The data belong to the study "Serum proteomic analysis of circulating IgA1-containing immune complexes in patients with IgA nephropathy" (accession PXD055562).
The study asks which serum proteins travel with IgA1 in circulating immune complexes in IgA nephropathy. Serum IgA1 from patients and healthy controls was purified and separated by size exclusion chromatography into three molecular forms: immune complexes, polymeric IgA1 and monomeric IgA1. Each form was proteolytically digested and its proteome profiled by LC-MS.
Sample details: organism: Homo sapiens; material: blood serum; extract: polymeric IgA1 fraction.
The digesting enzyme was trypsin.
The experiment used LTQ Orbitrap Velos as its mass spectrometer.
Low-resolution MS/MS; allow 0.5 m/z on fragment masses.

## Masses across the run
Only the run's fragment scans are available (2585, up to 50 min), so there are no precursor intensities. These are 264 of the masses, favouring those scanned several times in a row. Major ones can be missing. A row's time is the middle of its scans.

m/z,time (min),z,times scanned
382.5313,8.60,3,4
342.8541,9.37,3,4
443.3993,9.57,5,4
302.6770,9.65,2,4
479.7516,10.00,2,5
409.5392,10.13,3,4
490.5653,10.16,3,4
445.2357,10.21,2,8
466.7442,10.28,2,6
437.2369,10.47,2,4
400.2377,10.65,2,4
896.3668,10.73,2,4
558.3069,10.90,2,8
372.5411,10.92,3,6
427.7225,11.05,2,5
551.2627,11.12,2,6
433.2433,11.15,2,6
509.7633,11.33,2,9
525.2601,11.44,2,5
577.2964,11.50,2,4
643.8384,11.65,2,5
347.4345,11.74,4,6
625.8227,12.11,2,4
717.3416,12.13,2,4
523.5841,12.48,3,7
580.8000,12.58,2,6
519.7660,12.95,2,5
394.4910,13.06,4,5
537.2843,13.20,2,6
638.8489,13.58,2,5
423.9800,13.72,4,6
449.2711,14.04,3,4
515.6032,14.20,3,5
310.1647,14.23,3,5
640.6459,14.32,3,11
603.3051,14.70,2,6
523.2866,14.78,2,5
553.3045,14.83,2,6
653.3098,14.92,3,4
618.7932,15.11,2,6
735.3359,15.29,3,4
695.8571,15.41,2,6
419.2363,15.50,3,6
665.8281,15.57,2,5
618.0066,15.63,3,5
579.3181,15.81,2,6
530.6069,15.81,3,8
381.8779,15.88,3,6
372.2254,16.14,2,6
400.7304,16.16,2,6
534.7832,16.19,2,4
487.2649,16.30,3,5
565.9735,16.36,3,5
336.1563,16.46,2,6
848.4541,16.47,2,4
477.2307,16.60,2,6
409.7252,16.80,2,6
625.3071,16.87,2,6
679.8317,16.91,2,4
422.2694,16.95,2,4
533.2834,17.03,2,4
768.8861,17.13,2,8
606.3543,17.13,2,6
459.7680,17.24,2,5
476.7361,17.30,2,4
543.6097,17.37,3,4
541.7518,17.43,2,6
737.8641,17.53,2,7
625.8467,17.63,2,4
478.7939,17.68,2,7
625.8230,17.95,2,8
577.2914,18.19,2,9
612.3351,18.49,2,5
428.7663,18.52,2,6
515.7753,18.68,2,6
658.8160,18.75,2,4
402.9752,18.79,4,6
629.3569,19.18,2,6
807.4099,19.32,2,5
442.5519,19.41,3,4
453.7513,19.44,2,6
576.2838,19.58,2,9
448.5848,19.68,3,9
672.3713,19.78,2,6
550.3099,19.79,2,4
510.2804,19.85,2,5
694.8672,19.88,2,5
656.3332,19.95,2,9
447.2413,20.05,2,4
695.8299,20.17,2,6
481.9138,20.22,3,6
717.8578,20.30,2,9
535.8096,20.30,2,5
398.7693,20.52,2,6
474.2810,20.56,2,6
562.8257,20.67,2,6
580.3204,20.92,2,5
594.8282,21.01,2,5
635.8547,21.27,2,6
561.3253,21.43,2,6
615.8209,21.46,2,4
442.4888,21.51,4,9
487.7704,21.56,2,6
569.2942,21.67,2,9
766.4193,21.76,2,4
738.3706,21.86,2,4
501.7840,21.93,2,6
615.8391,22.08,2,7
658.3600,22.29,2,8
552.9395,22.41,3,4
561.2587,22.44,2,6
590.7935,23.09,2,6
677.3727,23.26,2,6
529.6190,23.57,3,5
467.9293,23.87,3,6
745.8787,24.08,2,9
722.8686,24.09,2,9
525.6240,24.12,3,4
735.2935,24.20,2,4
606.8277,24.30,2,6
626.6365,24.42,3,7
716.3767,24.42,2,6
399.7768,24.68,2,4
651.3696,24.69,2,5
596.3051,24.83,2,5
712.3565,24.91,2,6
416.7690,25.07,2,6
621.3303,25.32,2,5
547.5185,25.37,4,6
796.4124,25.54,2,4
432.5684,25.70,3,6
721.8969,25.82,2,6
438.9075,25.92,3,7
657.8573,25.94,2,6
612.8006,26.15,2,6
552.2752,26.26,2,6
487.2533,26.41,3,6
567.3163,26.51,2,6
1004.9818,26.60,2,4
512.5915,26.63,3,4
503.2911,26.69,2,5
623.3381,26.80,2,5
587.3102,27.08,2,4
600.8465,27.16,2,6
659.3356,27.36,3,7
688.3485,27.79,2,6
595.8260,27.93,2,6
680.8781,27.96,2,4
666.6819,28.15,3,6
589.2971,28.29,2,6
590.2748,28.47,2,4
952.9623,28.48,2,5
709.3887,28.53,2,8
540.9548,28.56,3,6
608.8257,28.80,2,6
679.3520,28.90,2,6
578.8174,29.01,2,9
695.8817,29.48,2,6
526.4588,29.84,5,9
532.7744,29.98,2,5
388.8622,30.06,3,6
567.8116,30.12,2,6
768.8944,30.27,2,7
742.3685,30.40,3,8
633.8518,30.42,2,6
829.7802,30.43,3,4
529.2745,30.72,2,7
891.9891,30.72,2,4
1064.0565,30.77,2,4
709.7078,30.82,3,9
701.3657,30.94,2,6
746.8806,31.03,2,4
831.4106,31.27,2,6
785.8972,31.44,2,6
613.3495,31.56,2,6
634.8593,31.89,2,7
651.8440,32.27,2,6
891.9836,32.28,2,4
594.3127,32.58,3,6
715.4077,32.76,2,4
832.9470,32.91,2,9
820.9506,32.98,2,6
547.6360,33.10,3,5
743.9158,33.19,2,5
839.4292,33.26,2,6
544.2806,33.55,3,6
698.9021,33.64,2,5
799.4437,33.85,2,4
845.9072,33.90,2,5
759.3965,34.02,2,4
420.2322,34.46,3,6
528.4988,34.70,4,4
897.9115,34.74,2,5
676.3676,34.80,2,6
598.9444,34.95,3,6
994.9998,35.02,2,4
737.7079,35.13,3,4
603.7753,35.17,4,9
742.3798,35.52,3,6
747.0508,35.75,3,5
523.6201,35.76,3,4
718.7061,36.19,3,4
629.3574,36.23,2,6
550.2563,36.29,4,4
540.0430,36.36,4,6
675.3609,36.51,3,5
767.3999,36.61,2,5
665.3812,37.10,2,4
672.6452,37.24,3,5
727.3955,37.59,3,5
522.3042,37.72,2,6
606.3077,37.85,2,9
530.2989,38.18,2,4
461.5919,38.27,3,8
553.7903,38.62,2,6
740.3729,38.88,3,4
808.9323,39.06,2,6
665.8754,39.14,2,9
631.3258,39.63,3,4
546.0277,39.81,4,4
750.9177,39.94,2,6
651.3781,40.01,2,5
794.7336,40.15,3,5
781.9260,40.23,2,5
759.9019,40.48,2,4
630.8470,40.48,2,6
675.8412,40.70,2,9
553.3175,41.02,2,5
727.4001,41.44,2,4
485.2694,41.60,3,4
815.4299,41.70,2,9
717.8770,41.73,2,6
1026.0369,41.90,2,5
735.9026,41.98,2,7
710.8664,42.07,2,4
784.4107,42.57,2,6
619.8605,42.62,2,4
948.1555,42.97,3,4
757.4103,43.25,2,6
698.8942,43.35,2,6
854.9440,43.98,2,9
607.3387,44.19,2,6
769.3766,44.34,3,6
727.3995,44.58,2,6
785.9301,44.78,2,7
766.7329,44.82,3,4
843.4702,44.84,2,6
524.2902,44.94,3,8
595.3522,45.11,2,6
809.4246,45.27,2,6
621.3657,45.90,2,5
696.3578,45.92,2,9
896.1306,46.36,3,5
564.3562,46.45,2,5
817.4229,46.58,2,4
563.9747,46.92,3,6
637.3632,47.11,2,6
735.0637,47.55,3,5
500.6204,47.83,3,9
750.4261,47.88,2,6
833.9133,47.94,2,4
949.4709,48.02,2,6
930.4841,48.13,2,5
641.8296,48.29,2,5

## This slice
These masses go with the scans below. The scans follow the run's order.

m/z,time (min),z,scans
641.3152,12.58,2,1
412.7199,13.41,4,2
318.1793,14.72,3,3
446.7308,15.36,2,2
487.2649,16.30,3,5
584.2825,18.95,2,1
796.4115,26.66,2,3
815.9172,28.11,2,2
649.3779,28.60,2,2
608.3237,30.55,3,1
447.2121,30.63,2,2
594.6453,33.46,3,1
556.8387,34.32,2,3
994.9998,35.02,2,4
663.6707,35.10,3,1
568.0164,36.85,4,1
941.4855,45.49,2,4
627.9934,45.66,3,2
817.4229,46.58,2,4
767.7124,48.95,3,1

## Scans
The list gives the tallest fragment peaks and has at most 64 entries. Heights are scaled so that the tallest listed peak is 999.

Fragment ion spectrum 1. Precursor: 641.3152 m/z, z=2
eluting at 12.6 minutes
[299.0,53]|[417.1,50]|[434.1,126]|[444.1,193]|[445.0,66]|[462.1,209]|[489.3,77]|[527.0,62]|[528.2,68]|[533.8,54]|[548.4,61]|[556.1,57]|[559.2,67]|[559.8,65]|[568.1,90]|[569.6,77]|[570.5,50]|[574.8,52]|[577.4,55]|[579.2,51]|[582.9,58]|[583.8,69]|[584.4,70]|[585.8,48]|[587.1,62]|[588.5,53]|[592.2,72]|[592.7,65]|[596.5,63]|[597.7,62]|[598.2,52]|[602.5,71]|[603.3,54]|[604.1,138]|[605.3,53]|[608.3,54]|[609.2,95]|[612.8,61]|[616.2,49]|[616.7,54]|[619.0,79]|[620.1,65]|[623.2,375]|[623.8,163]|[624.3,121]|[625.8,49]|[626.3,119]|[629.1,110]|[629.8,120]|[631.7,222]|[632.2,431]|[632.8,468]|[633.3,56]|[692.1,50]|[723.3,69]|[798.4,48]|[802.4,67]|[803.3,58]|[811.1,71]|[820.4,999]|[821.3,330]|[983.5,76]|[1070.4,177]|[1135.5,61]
Peak identities: 489.3 -> y4, 626.3 -> y5 +H, 723.3 -> y6 +P, 820.4 -> y7 +P, 983.5 -> y8 +Y, 1070.4 -> y9 +S, 299.0 -> b3 +PNS, 462.1 -> b4 +Y, 559.2 -> b5 +P, 1135.5 -> b10, 568.1 -> b10^2, 608.3 -> y5-H2O, 609.2 -> y5-NH3, 802.4 -> y7-H2O, 444.1 -> b4-H2O, 434.1 -> a4, 632.8 -> prec-H2O^2, 445.0 -> b4-H2O iso1, 821.3 -> y7 iso1
Hits:
* PNSYPPHNVEK 99%

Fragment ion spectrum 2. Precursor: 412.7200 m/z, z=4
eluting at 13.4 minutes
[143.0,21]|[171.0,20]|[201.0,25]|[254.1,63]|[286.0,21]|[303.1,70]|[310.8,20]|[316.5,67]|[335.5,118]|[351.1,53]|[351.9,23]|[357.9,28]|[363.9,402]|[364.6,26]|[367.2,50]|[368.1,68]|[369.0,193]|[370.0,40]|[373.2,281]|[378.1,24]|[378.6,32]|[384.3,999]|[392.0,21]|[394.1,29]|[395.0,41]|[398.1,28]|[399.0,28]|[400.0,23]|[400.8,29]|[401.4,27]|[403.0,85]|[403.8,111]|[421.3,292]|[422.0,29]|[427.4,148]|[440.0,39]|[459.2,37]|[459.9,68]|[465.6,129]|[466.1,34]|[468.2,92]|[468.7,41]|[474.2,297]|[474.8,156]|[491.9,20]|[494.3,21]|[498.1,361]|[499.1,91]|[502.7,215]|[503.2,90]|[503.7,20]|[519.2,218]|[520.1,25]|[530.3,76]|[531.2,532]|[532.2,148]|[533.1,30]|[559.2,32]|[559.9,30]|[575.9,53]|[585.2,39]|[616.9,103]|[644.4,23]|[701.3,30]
Peak identities: 303.1 -> y2 +QR, 531.2 -> y4 +DI, 644.4 -> y5 +I, 701.3 -> y6 +G, 468.2 -> y8^2 +PH, 384.3 -> y10^3 +SK, 427.4 -> y11^3 +E, 254.1 -> b2 +RP, 369.0 -> b3 +D, 498.1 -> b4 +E, 585.2 -> b5 +S, 474.2 -> b8^2 +KPH, 502.7 -> b9^2 +G, 335.5 -> b9^3, 373.2 -> b10^3 +I, 616.9 -> b11^2 +D, 370.0 -> b3 iso1, 499.1 -> b4 iso1
Hits:
* RPDESKPHGIDIQR 99%

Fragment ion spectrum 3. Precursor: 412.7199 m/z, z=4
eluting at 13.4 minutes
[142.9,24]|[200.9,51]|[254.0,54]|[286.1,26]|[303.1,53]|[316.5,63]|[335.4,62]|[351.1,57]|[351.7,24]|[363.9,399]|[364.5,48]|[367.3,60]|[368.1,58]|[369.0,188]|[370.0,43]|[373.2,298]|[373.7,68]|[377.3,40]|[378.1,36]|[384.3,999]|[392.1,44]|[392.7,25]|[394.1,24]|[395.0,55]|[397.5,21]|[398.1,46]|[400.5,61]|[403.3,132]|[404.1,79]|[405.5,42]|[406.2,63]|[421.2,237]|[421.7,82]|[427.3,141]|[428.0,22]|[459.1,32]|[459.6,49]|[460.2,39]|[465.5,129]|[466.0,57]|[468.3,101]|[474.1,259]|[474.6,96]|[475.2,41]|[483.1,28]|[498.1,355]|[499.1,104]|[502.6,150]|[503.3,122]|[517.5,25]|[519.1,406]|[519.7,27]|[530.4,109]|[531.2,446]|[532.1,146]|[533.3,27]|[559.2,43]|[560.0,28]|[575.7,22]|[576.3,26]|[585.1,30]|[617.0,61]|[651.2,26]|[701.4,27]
Same precursor as scan 2 and at about the same time. The peaks in common include scan 2's b9^2, b10^3, y2, y4, y6, y8^2, y10^3 and y11^3.
Peak identities: 303.1 -> y2 +QR, 531.2 -> y4 +DI, 701.4 -> y6 +GI, 468.3 -> y8^2 +PH, 384.3 -> y10^3 +SK, 427.3 -> y11^3 +E, 254.0 -> b2 +RP, 369.0 -> b3 +D, 498.1 -> b4 +E, 585.1 -> b5 +S, 474.1 -> b8^2 +KPH, 502.6 -> b9^2 +G, 373.2 -> b10^3 +I, 370.0 -> b3 iso1, 499.1 -> b4 iso1
Hits:
* RPDESKPHGIDIQR 99%

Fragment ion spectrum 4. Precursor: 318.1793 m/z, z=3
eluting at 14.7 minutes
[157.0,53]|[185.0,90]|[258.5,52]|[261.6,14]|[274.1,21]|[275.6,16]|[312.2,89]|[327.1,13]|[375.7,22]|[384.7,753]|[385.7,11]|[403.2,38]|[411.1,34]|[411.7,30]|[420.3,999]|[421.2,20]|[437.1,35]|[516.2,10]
Peak identities: 274.1 -> y2 +VR, 403.2 -> y3 +E, 516.2 -> y4 +I, 258.5 -> y4^2, 384.7 -> y6^2 +DH, 420.3 -> y7^2 +A, 185.0 -> b2 +LA, 437.1 -> b4 +DH, 375.7 -> y6-H2O^2, 411.1 -> y7-H2O^2, 312.2 -> prec-H2O^3
Hits:
* LADHIEVR 99%

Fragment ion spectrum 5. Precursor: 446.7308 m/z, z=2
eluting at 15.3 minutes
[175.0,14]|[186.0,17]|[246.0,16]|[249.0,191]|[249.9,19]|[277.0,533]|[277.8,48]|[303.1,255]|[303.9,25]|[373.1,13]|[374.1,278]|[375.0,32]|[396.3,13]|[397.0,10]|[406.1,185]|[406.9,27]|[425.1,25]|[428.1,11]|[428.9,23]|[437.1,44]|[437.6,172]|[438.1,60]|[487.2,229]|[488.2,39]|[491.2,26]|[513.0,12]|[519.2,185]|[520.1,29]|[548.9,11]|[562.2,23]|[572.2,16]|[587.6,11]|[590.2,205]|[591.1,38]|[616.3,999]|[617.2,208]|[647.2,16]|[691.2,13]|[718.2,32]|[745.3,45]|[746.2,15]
Peak identities: 175.0 -> y1 +R, 246.0 -> y2 +A, 303.1 -> y3 +G, 374.1 -> y4 +A, 487.2 -> y5 +L, 616.3 -> y6 +E, 745.3 -> y7 +E, 277.0 -> b2 +FE, 406.1 -> b3 +E, 519.2 -> b4 +L, 590.2 -> b5 +A, 647.2 -> b6 +G, 718.2 -> b7 +A, 249.0 -> a2, 491.2 -> a4, 562.2 -> a5, 437.6 -> prec-H2O^2, 375.0 -> y4 iso1, 406.9 -> b3 iso1, 488.2 -> y5 iso1, 520.1 -> b4 iso1, 591.1 -> b5 iso1, 617.2 -> y6 iso1, 746.2 -> y7 iso1
Hits:
* FEELAGAR 99%

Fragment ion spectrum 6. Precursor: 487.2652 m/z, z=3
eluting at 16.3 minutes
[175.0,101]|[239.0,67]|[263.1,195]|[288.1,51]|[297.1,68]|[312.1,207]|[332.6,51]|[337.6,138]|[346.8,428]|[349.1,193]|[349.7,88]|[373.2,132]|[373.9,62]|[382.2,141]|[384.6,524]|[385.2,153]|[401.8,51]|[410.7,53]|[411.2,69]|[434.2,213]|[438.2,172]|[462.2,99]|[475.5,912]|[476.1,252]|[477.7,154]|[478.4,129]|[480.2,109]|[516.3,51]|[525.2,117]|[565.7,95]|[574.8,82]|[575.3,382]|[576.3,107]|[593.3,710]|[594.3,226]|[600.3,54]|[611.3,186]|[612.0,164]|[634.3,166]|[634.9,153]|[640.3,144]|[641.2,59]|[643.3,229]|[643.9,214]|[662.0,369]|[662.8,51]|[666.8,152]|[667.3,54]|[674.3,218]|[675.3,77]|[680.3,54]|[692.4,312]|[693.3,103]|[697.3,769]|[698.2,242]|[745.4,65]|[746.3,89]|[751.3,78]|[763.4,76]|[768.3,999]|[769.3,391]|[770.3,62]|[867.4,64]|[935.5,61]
Peak identities: 175.0 -> y1 +R, 312.1 -> y2 +H, 411.2 -> y3 +V, 525.2 -> y4 +N, 640.3 -> y5 +D, 697.3 -> y6 +G, 349.1 -> y6^2, 768.3 -> y7 +A, 384.6 -> y7^2, 867.4 -> y8 +V, 434.2 -> y8^2, 611.3 -> y11^2 +LQL, 662.0 -> y12^2 +T, 239.0 -> b2 +HT, 480.2 -> b4 +LQ, 593.3 -> b5 +L, 297.1 -> b5^2, 692.4 -> b6 +V, 346.8 -> b6^2, 763.4 -> b7 +A, 382.2 -> b7^2, 410.7 -> b8^2 +G, 935.5 -> b9 +D, 574.8 -> b11^2 +NV, 643.3 -> b12^2 +H, 680.3 -> y6-NH3, 751.3 -> y7-NH3, 462.2 -> b4-H2O, 674.3 -> b6-H2O, 745.4 -> b7-H2O, 373.2 -> b7-H2O^2, 516.3 -> b10-H2O^2, 565.7 -> b11-H2O^2, 634.3 -> b12-H2O^2, 594.3 -> b5 iso1, 641.2 -> y5 iso1, 693.3 -> b6 iso1, 698.2 -> y6 iso1, 769.3 -> y7 iso1
Hits:
* HTLQLVAGDNVHR 99%

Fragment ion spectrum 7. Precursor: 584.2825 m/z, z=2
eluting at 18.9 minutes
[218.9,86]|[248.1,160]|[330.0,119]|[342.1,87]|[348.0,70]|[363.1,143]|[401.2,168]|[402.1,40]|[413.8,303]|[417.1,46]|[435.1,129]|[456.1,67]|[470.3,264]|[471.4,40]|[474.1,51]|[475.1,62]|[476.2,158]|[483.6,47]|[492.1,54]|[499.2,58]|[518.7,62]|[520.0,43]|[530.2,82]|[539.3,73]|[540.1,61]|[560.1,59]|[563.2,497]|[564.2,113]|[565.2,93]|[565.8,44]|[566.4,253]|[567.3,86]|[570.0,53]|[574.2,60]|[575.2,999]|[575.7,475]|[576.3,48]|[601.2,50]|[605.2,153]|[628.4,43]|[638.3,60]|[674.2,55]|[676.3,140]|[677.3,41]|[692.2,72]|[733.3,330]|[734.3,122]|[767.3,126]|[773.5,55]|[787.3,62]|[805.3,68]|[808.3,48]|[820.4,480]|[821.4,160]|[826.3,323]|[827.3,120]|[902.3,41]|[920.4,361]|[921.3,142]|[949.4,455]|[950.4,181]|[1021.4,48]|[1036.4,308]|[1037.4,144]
Peak identities: 248.1 -> y2 +TK, 363.1 -> y3 +D, 476.2 -> y4 +L, 563.2 -> y5 +S, 676.3 -> y6 +L, 733.3 -> y7 +G, 820.4 -> y8 +S, 949.4 -> y9 +E, 1036.4 -> y10 +S, 518.7 -> y10^2, 218.9 -> b2 +MS, 348.0 -> b3 +E, 435.1 -> b4 +S, 492.1 -> b5 +G, 605.2 -> b6 +L, 692.2 -> b7 +S, 805.3 -> b8 +L, 920.4 -> b9 +D, 1021.4 -> b10 +T, 330.0 -> b3-H2O, 417.1 -> b4-H2O, 474.1 -> b5-H2O, 674.2 -> b7-H2O, 787.3 -> b8-H2O, 902.3 -> b9-H2O, 575.2 -> prec-H2O^2, 564.2 -> y5 iso1, 677.3 -> y6 iso1, 734.3 -> y7 iso1, 821.4 -> y8 iso1, 921.3 -> b9 iso1, 950.4 -> y9 iso1, 1037.4 -> y10 iso1
Hits:
* MSESGLSLDTK 99%

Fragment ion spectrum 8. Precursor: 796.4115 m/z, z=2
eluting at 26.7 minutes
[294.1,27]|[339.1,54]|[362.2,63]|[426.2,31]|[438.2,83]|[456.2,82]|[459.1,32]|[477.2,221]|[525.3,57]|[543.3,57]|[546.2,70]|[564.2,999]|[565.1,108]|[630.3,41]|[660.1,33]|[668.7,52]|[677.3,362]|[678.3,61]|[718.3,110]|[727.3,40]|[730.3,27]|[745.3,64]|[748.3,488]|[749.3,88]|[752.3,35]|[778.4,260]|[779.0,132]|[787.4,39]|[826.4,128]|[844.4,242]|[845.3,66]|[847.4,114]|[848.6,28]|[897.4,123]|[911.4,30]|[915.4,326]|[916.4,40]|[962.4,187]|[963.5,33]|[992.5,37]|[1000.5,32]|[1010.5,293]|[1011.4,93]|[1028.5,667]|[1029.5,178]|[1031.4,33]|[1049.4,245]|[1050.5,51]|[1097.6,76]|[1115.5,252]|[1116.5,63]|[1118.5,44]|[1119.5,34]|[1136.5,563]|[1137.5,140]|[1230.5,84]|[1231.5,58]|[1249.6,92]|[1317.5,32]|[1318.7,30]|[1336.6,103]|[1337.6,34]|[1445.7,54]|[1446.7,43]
Peak identities: 362.2 -> y3 +SQK, 477.2 -> y4 +D, 564.2 -> y5 +S, 677.3 -> y6 +I, 748.3 -> y7 +A, 847.4 -> y8 +V, 962.4 -> y9 +D, 1049.4 -> y10 +S, 1136.5 -> y11 +S, 1249.6 -> y12 +L, 1336.6 -> y13 +S, 668.7 -> y13^2, 718.3 -> y14^2 +V, 456.2 -> b5, 543.3 -> b6 +S, 630.3 -> b7 +S, 745.3 -> b8 +D, 844.4 -> b9 +V, 915.4 -> b10 +A, 1028.5 -> b11 +I, 1115.5 -> b12 +S, 1230.5 -> b13 +D, 1317.5 -> b14 +S, 1445.7 -> b15 +Q, 459.1 -> y4-H2O, 546.2 -> y5-H2O, 730.3 -> y7-H2O, 1031.4 -> y10-H2O, 1118.5 -> y11-H2O, 438.2 -> b5-H2O, 525.3 -> b6-H2O, 727.3 -> b8-H2O, 826.4 -> b9-H2O, 897.4 -> b10-H2O, 1010.5 -> b11-H2O, 1097.6 -> b12-H2O, 1000.5 -> a11, 787.4 -> prec-H2O^2, 565.1 -> y5 iso1, 678.3 -> y6 iso1, 749.3 -> y7 iso1, 845.3 -> b9 iso1, 848.6 -> y8 iso1, 916.4 -> b10 iso1, 963.5 -> y9 iso1, 1011.4 -> b11-H2O iso1, 1029.5 -> b11 iso1, 1050.5 -> y10 iso1, 1116.5 -> b12 iso1, 1137.5 -> y11 iso1, 1337.6 -> y13 iso1, 1446.7 -> b15 iso1
Hits:
* GVVSLSSDVAISDSQK 99%

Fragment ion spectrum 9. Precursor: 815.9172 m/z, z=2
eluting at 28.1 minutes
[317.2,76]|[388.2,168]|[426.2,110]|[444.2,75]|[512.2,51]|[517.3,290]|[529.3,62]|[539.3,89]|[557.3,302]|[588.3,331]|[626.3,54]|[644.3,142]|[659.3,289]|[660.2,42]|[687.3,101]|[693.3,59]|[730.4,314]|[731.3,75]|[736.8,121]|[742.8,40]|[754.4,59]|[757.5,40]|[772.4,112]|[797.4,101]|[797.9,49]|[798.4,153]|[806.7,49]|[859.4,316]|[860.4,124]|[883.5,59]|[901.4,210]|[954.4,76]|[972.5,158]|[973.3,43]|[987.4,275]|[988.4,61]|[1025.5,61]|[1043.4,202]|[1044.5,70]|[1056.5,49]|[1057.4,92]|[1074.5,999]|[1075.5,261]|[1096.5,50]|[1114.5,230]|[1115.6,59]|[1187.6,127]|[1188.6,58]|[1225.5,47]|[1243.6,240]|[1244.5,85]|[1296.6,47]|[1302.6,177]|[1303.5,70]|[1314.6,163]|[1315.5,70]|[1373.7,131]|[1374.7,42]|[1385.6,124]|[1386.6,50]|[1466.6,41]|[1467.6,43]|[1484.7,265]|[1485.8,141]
Peak identities: 317.2 -> y3 +AVK, 388.2 -> y4 +A, 517.3 -> y5 +E, 588.3 -> y6 +A, 659.3 -> y7 +A, 730.4 -> y8 +A, 859.4 -> y9 +E, 987.4 -> y10 +Q, 1074.5 -> y11 +S, 1187.6 -> y12 +I, 1302.6 -> y13 +D, 1373.7 -> y14 +A, 687.3 -> y14^2, 736.8 -> y15^2 +V, 444.2 -> b5, 557.3 -> b6 +I, 644.3 -> b7 +S, 772.4 -> b8 +Q, 901.4 -> b9 +E, 972.5 -> b10 +A, 1043.4 -> b11 +A, 1114.5 -> b12 +A, 1243.6 -> b13 +E, 1314.6 -> b14 +A, 1385.6 -> b15 +A, 1484.7 -> b16 +V, 1056.5 -> y11-H2O, 1057.4 -> y11-NH3, 426.2 -> b5-H2O, 539.3 -> b6-H2O, 626.3 -> b7-H2O, 754.4 -> b8-H2O, 883.5 -> b9-H2O, 954.4 -> b10-H2O, 1025.5 -> b11-H2O, 1096.5 -> b12-H2O, 1225.5 -> b13-H2O, 1296.6 -> b14-H2O, 1466.6 -> b16-H2O, 1467.6 -> b16-NH3, 529.3 -> a6, 660.2 -> y7 iso1, 731.3 -> y8 iso1, 860.4 -> y9 iso1, 973.3 -> b10 iso1, 988.4 -> y10 iso1, 1044.5 -> b11 iso1, 1075.5 -> y11 iso1, 1115.6 -> b12 iso1, 1188.6 -> y12 iso1, 1244.5 -> b13 iso1, 1303.5 -> y13 iso1, 1315.5 -> b14 iso1, 1374.7 -> y14 iso1, 1386.6 -> b15 iso1, 1485.8 -> b16 iso1
Hits:
* SAVADISQEAAAEAAVK 99%

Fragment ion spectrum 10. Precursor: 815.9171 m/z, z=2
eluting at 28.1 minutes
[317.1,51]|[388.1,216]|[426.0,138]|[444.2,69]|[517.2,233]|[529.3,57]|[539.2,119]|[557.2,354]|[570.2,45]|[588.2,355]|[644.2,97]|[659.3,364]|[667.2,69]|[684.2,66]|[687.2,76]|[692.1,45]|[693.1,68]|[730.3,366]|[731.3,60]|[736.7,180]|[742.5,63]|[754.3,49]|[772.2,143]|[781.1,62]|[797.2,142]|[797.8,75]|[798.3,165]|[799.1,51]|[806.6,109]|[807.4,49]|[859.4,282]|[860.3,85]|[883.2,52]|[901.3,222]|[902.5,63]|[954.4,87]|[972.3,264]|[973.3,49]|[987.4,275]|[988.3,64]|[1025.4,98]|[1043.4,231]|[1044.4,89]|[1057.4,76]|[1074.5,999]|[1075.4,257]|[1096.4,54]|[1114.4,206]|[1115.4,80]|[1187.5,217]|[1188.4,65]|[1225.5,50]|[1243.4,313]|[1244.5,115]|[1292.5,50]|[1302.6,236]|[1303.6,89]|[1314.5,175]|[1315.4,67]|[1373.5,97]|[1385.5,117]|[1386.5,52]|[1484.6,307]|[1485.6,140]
Same precursor as scan 9 and at about the same time. The peaks in common include that scan's y9, y10, y11, y12, y13, y14, y14^2 and y15^2.
Peak identities: 317.1 -> y3 +AVK, 388.1 -> y4 +A, 517.2 -> y5 +E, 588.2 -> y6 +A, 659.3 -> y7 +A, 730.3 -> y8 +A, 859.4 -> y9 +E, 987.4 -> y10 +Q, 1074.5 -> y11 +S, 1187.5 -> y12 +I, 1302.6 -> y13 +D, 1373.5 -> y14 +A, 687.2 -> y14^2, 736.7 -> y15^2 +V, 444.2 -> b5, 557.2 -> b6 +I, 644.2 -> b7 +S, 772.2 -> b8 +Q, 901.3 -> b9 +E, 972.3 -> b10 +A, 1043.4 -> b11 +A, 1114.4 -> b12 +A, 1243.4 -> b13 +E, 1314.5 -> b14 +A, 1385.5 -> b15 +A, 1484.6 -> b16 +V, 570.2 -> y6-H2O, 1057.4 -> y11-NH3, 426.0 -> b5-H2O, 539.2 -> b6-H2O, 754.3 -> b8-H2O, 883.2 -> b9-H2O, 954.4 -> b10-H2O, 1025.4 -> b11-H2O, 1096.4 -> b12-H2O, 1225.5 -> b13-H2O, 529.3 -> a6, 731.3 -> y8 iso1, 860.3 -> y9 iso1, 902.5 -> b9 iso1, 973.3 -> b10 iso1, 988.3 -> y10 iso1, 1044.4 -> b11 iso1, 1075.4 -> y11 iso1, 1115.4 -> b12 iso1, 1188.4 -> y12 iso1, 1244.5 -> b13 iso1, 1303.6 -> y13 iso1, 1315.4 -> b14 iso1, 1386.5 -> b15 iso1, 1485.6 -> b16 iso1
Hits:
* SAVADISQEAAAEAAVK 99%

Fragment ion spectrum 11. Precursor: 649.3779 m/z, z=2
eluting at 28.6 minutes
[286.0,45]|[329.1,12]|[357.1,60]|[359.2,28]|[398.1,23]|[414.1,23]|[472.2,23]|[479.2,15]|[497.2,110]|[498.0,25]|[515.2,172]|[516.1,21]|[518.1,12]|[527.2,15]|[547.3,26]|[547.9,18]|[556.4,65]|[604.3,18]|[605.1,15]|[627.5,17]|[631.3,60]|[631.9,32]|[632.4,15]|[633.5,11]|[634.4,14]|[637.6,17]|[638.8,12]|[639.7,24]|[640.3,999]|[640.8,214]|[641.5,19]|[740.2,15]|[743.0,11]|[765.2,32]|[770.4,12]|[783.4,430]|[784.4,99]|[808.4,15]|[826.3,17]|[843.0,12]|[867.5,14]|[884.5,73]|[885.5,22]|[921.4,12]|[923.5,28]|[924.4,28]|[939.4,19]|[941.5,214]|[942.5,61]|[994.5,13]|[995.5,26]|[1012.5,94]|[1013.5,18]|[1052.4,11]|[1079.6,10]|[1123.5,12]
Peak identities: 359.2 -> y3 +LAR, 472.2 -> y4 +I, 783.4 -> y7 +PTI, 884.5 -> y8 +T, 941.5 -> y9 +G, 1012.5 -> y10 +A, 556.4 -> y11^2 +V, 286.0 -> b3 +ADV, 357.1 -> b4 +A, 414.1 -> b5 +G, 515.2 -> b6 +T, 923.5 -> y9-H2O, 995.5 -> y10-NH3, 547.3 -> y11-H2O^2, 497.2 -> b6-H2O, 640.3 -> prec-H2O^2, 498.0 -> b6-H2O iso1, 516.1 -> b6 iso1, 784.4 -> y7 iso1, 885.5 -> y8 iso1, 942.5 -> y9 iso1, 1013.5 -> y10 iso1
Hits:
* ADVAGTPTIILAR 99%

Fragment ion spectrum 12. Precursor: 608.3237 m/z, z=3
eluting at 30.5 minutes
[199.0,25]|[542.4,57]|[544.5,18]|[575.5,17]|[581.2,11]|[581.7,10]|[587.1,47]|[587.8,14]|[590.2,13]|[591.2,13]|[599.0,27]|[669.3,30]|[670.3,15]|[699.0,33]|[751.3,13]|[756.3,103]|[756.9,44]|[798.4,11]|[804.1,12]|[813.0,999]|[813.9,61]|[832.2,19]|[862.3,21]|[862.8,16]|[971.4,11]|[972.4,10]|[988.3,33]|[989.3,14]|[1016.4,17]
Peak identities: 699.0 -> y12^2, 756.3 -> y13^2 +D, 813.0 -> y14^2 +L, 542.4 -> y14^3, 862.3 -> y15^2 +V, 199.0 -> b2 +VV
Hits:
* VVLDENDNVLHSELVK 90%

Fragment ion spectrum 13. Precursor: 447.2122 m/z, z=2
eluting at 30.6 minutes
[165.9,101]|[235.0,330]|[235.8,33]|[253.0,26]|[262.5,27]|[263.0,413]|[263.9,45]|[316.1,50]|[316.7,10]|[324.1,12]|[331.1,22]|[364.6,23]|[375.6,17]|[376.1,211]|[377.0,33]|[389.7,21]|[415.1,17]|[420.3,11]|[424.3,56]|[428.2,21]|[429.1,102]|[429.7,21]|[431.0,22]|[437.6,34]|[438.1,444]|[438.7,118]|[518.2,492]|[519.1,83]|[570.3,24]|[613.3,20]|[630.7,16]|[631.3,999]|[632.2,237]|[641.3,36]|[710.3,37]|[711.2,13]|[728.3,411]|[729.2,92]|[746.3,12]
Peak identities: 165.9 -> y1 +F, 253.0 -> y2 +S, 324.1 -> y3 +A, 518.2 -> y5 +GH, 631.3 -> y6 +L, 316.1 -> y6^2, 389.7 -> y7^2 +F, 263.0 -> b2 +DF, 376.1 -> b3 +L, 570.3 -> b5 +GH, 641.3 -> b6 +A, 728.3 -> b7 +S, 415.1 -> b4-H2O, 710.3 -> b7-H2O, 235.0 -> a2, 438.1 -> prec-H2O^2, 377.0 -> b3 iso1, 519.1 -> y5 iso1, 632.2 -> y6 iso1, 729.2 -> b7 iso1
Hits:
* DFLGHASF 99%

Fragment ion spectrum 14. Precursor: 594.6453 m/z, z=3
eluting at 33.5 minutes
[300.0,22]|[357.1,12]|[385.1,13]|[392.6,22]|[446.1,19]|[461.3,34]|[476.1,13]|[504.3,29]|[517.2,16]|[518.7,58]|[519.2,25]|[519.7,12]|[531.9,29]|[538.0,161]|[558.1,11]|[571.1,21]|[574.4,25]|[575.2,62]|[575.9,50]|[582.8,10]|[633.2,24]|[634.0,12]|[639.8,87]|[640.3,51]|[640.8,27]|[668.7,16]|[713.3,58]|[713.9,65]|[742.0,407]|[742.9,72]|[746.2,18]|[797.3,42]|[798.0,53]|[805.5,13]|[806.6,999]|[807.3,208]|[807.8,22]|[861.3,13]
Peak identities: 392.6 -> y8^2, 461.3 -> y9^2 +H, 518.7 -> y10^2 +D, 575.2 -> y11^2 +L, 639.8 -> y12^2 +E, 713.3 -> y13^2 +F, 742.0 -> y14^2 +G, 806.6 -> y15^2 +E, 538.0 -> y15^3, 300.0 -> b3 +AVE, 504.3 -> b5 +GF, 633.2 -> b6 +E, 634.0 -> b6 iso1
Hits:
* AVEGFELDHPGIAGTLR 99%

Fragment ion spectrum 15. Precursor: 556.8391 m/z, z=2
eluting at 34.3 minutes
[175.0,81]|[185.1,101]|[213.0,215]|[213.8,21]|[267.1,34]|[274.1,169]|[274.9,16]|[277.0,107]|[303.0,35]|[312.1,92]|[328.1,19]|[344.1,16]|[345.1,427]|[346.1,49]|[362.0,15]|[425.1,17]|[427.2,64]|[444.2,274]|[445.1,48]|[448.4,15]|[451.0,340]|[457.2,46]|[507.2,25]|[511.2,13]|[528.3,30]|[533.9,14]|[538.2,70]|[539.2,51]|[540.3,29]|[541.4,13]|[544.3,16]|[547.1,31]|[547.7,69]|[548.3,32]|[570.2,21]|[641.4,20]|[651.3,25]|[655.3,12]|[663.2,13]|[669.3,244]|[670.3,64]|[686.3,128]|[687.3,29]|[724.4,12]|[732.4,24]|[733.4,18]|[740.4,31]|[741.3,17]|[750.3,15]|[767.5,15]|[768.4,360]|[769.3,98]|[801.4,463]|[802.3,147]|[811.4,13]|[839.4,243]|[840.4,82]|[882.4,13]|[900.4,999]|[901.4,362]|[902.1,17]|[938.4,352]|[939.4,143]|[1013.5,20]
Peak identities: 175.0 -> y1 +R, 274.1 -> y2 +V, 345.1 -> y3 +A, 444.2 -> y4 +V, 686.3 -> y6 +EL, 801.4 -> y7 +D, 900.4 -> y8 +V, 451.0 -> y8^2, 1013.5 -> y9 +L, 507.2 -> y9^2, 213.0 -> b2 +VL, 312.1 -> b3 +V, 669.3 -> b6 +DEL, 768.4 -> b7 +V, 839.4 -> b8 +A, 938.4 -> b9 +V, 538.2 -> b5-H2O, 651.3 -> b6-H2O, 185.1 -> a2, 528.3 -> a5, 641.4 -> a6, 740.4 -> a7, 547.7 -> prec-H2O^2, 445.1 -> y4 iso1, 670.3 -> b6 iso1, 687.3 -> y6 iso1, 769.3 -> b7 iso1, 802.3 -> y7 iso1, 840.4 -> b8 iso1, 901.4 -> y8 iso1, 939.4 -> b9 iso1
Hits:
* VLVDELVAVR 99%

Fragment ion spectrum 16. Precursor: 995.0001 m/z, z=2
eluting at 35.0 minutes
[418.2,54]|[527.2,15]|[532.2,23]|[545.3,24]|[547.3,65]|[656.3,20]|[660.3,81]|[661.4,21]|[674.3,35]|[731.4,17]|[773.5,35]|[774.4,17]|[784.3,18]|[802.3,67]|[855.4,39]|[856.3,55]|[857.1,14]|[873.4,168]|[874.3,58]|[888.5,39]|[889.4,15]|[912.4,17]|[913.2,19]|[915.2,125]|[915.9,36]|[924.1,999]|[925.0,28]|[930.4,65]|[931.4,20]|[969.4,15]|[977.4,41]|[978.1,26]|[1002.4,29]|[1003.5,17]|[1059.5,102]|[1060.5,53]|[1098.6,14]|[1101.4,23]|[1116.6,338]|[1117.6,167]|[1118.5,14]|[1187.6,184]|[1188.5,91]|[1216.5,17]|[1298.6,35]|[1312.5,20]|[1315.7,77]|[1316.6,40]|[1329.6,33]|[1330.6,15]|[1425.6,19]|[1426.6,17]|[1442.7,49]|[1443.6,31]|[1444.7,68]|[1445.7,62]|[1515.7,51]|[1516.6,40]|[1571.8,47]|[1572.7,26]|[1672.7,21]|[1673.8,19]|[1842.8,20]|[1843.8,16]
Peak identities: 418.2 -> y4, 547.3 -> y5 +E, 660.3 -> y6 +L, 773.5 -> y7 +L, 888.5 -> y8 +D, 1002.4 -> y9 +N, 1059.5 -> y10 +G, 1116.6 -> y11 +G, 1187.6 -> y12 +A, 1315.7 -> y13 +Q, 1444.7 -> y14 +E, 1515.7 -> y15 +A, 924.1 -> y18^2 +PSF, 545.3 -> b6, 674.3 -> b7 +E, 802.3 -> b8 +Q, 873.4 -> b9 +A, 930.4 -> b10 +G, 1101.4 -> b12 +GN, 1216.5 -> b13 +D, 1329.6 -> b14 +L, 1442.7 -> b15 +L, 1571.8 -> b16 +E, 1672.7 -> b17 +T, 1098.6 -> y11-H2O, 1298.6 -> y13-NH3, 915.2 -> y18-H2O^2, 527.2 -> b6-H2O, 656.3 -> b7-H2O, 784.3 -> b8-H2O, 855.4 -> b9-H2O, 856.3 -> b9-NH3, 912.4 -> b10-H2O, 969.4 -> b11-H2O, 1312.5 -> b14-NH3, 1425.6 -> b15-NH3, 661.4 -> y6 iso1, 874.3 -> b9 iso1, 889.4 -> y8 iso1, 931.4 -> b10 iso1, 1003.5 -> y9 iso1, 1060.5 -> y10 iso1, 1117.6 -> y11 iso1, 1188.5 -> y12 iso1, 1316.6 -> y13 iso1, 1330.6 -> b14 iso1, 1443.6 -> b15 iso1, 1445.7 -> y14 iso1, 1516.6 -> y15 iso1, 1572.7 -> b16 iso1, 1673.8 -> b17 iso1
Hits:
* AAPSFAEQAGGNDLLETGIK 99%

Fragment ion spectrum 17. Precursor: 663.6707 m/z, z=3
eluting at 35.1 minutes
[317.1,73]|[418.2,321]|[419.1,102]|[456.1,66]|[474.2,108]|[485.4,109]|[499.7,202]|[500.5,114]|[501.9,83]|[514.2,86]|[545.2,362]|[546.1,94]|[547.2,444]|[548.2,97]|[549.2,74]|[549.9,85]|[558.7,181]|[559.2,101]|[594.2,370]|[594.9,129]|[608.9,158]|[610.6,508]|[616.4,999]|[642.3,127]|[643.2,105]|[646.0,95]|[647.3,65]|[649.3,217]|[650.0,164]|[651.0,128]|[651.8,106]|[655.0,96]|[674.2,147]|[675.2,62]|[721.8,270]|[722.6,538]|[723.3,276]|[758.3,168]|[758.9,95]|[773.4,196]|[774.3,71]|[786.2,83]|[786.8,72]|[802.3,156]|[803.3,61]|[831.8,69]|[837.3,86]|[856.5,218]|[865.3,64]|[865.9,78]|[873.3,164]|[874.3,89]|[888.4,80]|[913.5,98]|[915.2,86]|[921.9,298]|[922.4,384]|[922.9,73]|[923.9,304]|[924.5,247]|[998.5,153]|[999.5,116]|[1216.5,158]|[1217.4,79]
The same neutral mass as scan 16, in a different charge state and at about the same time. The peaks in common include that scan's b8, b9, b13, y4, y5, y7, y8 and y18^2.
Peak identities: 317.1 -> y3 +GIK, 418.2 -> y4 +T, 547.2 -> y5 +E, 773.4 -> y7 +LL, 888.4 -> y8 +D, 501.9 -> y9^2 +N, 558.7 -> y11^2 +GG, 594.2 -> y12^2 +A, 722.6 -> y14^2 +EQ, 758.3 -> y15^2 +A, 831.8 -> y16^2 +F, 923.9 -> y18^2 +PS, 474.2 -> b5, 545.2 -> b6 +A, 674.2 -> b7 +E, 802.3 -> b8 +Q, 873.3 -> b9 +A, 1216.5 -> b13, 608.9 -> b13^2, 721.8 -> b15^2 +LL, 786.2 -> b16^2 +E, 837.3 -> b17^2 +T, 865.9 -> b18^2 +G, 922.4 -> b19^2 +I, 642.3 -> y6-H2O, 649.3 -> y13-H2O^2, 456.1 -> b5-H2O, 856.5 -> b18-H2O^2, 419.1 -> y4 iso1, 546.1 -> b6 iso1, 548.2 -> y5 iso1, 675.2 -> b7 iso1, 803.3 -> b8 iso1, 874.3 -> b9 iso1, 1217.4 -> b13 iso1
Hits:
* AAPSFAEQAGGNDLLETGIK 99%

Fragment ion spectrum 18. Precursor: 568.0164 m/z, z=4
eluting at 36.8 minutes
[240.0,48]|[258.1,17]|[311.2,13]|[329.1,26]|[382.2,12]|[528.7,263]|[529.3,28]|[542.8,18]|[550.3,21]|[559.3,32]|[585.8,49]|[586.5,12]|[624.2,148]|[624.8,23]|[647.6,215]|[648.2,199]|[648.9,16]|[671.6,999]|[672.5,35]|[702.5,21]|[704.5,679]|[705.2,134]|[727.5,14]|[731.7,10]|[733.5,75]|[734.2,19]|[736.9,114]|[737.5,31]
Peak identities: 550.3 -> y10^2, 624.2 -> y16^3, 647.6 -> y17^3 +A, 704.5 -> y19^3 +VA, 733.5 -> y20^3 +S, 329.1 -> b4, 240.0 -> b3-H2O, 671.6 -> y18^3 or b13^2
Hits:
* ASVAADEFLEHATQEAEHADK 90%

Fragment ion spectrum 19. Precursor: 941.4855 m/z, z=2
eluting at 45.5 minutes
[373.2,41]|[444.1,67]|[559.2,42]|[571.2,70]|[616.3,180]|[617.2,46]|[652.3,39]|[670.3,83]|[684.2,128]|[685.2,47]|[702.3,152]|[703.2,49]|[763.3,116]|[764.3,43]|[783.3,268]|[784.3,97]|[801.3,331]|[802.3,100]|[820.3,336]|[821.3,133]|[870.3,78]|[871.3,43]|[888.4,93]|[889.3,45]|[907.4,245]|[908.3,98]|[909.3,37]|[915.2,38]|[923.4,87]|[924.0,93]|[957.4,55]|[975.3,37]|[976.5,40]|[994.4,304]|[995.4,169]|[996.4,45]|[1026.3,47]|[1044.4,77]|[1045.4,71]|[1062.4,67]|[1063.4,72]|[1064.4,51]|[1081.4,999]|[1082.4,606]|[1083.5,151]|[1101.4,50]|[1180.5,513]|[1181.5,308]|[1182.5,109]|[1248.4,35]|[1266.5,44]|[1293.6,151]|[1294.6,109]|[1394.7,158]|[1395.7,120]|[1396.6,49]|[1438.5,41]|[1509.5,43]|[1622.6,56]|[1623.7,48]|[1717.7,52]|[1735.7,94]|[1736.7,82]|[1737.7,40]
Peak identities: 373.2 -> y3 +LIK, 444.1 -> y4 +A, 559.2 -> y5 +D, 616.3 -> y6 +G, 763.3 -> y7 +F, 820.3 -> y8 +G, 907.4 -> y9 +S, 994.4 -> y10 +S, 1081.4 -> y11 +S, 1180.5 -> y12 +V, 1293.6 -> y13 +L, 1394.7 -> y14 +T, 702.3 -> b7, 801.3 -> b8 +V, 888.4 -> b9 +S, 975.3 -> b10 +S, 1062.4 -> b11 +S, 1266.5 -> b13 +GF, 1438.5 -> b15 +GD, 1509.5 -> b16 +A, 1622.6 -> b17 +L, 1735.7 -> b18 +I, 976.5 -> y10-H2O, 1063.4 -> y11-H2O, 571.2 -> b6-H2O, 684.2 -> b7-H2O, 783.3 -> b8-H2O, 870.3 -> b9-H2O, 957.4 -> b10-H2O, 1044.4 -> b11-H2O, 1101.4 -> b12-H2O, 1248.4 -> b13-H2O, 1717.7 -> b18-H2O, 617.2 -> y6 iso1, 703.2 -> b7 iso1, 764.3 -> y7 iso1, 784.3 -> b8-H2O iso1, 802.3 -> b8 iso1, 821.3 -> y8 iso1, 871.3 -> b9-H2O iso1, 908.3 -> y9 iso1, 995.4 -> y10 iso1, 1082.4 -> y11 iso1, 1181.5 -> y12 iso1, 1294.6 -> y13 iso1, 1395.7 -> y14 iso1, 1623.7 -> b17 iso1, 1736.7 -> b18 iso1
Hits:
* LMDGATLVSSSGFGDALIK 99%

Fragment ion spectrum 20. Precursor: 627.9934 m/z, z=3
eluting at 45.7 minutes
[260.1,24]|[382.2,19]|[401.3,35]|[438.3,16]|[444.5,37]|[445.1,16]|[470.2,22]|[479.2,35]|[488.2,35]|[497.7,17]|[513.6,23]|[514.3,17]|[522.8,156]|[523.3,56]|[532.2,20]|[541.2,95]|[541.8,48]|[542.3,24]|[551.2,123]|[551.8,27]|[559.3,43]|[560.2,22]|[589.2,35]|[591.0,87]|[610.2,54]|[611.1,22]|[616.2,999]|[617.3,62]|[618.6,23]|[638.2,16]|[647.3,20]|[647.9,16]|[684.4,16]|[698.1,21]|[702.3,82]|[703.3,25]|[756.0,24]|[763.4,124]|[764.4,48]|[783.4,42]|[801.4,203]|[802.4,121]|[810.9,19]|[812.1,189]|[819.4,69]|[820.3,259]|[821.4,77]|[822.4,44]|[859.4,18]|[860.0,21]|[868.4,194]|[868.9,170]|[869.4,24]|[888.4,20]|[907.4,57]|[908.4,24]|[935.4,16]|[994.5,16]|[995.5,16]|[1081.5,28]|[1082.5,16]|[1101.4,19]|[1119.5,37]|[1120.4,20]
Same neutral mass as scan 19, in a different charge state and at about the same time. Shared peaks include that scan's b9, y5, y6, y7, y8, y9, y10 and y11.
Peak identities: 260.1 -> y2 +IK, 559.3 -> y5 +DAL, 616.2 -> y6 +G, 763.4 -> y7 +F, 820.3 -> y8 +G, 907.4 -> y9 +S, 994.5 -> y10 +S, 1081.5 -> y11 +S, 541.2 -> y11^2, 591.0 -> y12^2 +V, 819.4 -> y17^2, 488.2 -> b5, 589.2 -> b6 +T, 702.3 -> b7 +L, 801.4 -> b8 +V, 888.4 -> b9 +S, 1119.5 -> b12 +SSG, 812.1 -> b17^2, 868.4 -> b18^2 +I, 470.2 -> b5-H2O, 783.4 -> b8-H2O, 479.2 -> b10-H2O^2, 522.8 -> b11-H2O^2, 551.2 -> b12-H2O^2, 617.3 -> y6 iso1, 703.3 -> b7 iso1, 764.4 -> y7 iso1, 821.4 -> y8 iso1, 908.4 -> y9 iso1, 1082.5 -> y11 iso1, 1120.4 -> b12 iso1
Hits:
* LMDGATLVSSSGFGDALIK 99%

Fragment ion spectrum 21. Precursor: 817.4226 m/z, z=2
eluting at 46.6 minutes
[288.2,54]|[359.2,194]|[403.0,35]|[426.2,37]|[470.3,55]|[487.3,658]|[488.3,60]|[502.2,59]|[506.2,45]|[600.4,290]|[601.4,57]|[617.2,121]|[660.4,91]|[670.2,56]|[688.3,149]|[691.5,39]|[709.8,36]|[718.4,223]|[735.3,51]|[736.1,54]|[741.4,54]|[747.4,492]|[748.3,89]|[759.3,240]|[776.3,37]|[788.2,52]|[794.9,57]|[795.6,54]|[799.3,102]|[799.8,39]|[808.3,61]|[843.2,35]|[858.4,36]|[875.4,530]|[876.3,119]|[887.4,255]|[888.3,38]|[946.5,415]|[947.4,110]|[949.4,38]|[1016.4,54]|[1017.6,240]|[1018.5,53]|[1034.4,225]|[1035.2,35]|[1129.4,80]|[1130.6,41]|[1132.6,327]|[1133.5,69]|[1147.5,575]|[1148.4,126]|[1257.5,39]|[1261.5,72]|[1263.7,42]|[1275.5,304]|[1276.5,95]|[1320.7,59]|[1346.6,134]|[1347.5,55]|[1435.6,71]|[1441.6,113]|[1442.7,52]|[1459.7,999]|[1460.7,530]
Peak identities: 288.2 -> y2 +IR, 359.2 -> y3 +A, 487.3 -> y4 +Q, 600.4 -> y5 +I, 747.4 -> y6 +F, 875.4 -> y7 +Q, 946.5 -> y8 +A, 1017.6 -> y9 +A, 1132.6 -> y10 +D, 1263.7 -> y11 +M, 1320.7 -> y12 +G, 1435.6 -> y13 +D, 718.4 -> y13^2, 502.2 -> b5, 617.2 -> b6 +D, 688.3 -> b7 +A, 759.3 -> b8 +A, 887.4 -> b9 +Q, 1034.4 -> b10 +F, 1147.5 -> b11 +I, 1275.5 -> b12 +Q, 1346.6 -> b13 +A, 1459.7 -> b14 +I, 470.3 -> y4-NH3, 858.4 -> y7-NH3, 670.2 -> b7-H2O, 741.4 -> b8-H2O, 1016.4 -> b10-H2O, 1129.4 -> b11-H2O, 1257.5 -> b12-H2O, 1441.6 -> b14-H2O, 808.3 -> prec-H2O^2, 488.3 -> y4 iso1, 601.4 -> y5 iso1, 748.3 -> y6 iso1, 876.3 -> y7 iso1, 888.3 -> b9 iso1, 947.4 -> y8 iso1, 1018.5 -> y9 iso1, 1035.2 -> b10 iso1, 1133.5 -> y10 iso1, 1148.4 -> b11 iso1, 1276.5 -> b12 iso1, 1347.5 -> b13 iso1, 1460.7 -> b14 iso1
Hits:
* VVDGMDAAQFIQAIR 50%
* VVDGMDAAQFIQALR 50%
These differ only by I and L, which have the same mass.

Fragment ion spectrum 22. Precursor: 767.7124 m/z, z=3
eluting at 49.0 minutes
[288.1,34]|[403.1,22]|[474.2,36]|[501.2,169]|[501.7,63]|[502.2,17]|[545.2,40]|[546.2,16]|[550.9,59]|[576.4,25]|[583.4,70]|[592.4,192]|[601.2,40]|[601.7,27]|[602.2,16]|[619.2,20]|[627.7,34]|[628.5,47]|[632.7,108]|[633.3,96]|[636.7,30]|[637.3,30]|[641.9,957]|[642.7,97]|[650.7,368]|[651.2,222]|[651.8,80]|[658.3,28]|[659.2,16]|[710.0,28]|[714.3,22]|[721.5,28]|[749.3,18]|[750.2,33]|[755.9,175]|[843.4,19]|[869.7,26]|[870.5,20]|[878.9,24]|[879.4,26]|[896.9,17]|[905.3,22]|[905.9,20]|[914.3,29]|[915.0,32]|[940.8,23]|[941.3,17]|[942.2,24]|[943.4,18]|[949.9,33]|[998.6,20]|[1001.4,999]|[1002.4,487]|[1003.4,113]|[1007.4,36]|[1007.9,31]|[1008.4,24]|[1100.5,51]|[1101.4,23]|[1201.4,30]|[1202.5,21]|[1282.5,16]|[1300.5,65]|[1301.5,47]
Peak identities: 403.1 -> y3 +DLR, 474.2 -> y4 +A, 545.2 -> y5 +A, 658.3 -> y6 +L, 1001.4 -> y9 +PDM, 501.2 -> y9^2, 843.4 -> b7, 942.2 -> b8 +V, 1300.5 -> b12, 650.7 -> b12^2, 878.9 -> b16^2, 641.9 -> b12-H2O^2, 592.4 -> b11-H2O^2 or y11-H2O^2, 546.2 -> y5 iso1, 659.2 -> y6 iso1, 943.4 -> b8 iso1, 1002.4 -> y9 iso1, 1301.5 -> b12 iso1
Hits:
* MRPDDLDVGTTVPDMLAADLR 99%

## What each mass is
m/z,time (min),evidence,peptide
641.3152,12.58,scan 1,PNSYPPHNVEK
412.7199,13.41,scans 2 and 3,RPDESKPHGIDIQR
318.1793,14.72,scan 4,LADHIEVR
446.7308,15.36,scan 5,FEELAGAR
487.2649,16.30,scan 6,HTLQLVAGDNVHR
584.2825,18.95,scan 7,MSESGLSLDTK
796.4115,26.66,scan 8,GVVSLSSDVAISDSQK
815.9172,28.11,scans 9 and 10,SAVADISQEAAAEAAVK
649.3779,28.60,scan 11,ADVAGTPTIILAR
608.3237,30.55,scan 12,VVLDENDNVLHSELVK
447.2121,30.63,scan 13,DFLGHASF
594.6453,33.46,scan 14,AVEGFELDHPGIAGTLR
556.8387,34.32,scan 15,VLVDELVAVR
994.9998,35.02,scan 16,AAPSFAEQAGGNDLLETGIK
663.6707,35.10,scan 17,AAPSFAEQAGGNDLLETGIK
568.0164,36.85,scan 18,ASVAADEFLEHATQEAEHADK
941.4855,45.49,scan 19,LMDGATLVSSSGFGDALIK
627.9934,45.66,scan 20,LMDGATLVSSSGFGDALIK
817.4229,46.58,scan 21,VVDGMDAAQFIQAIR (I or L uncertain)
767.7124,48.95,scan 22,MRPDDLDVGTTVPDMLAADLR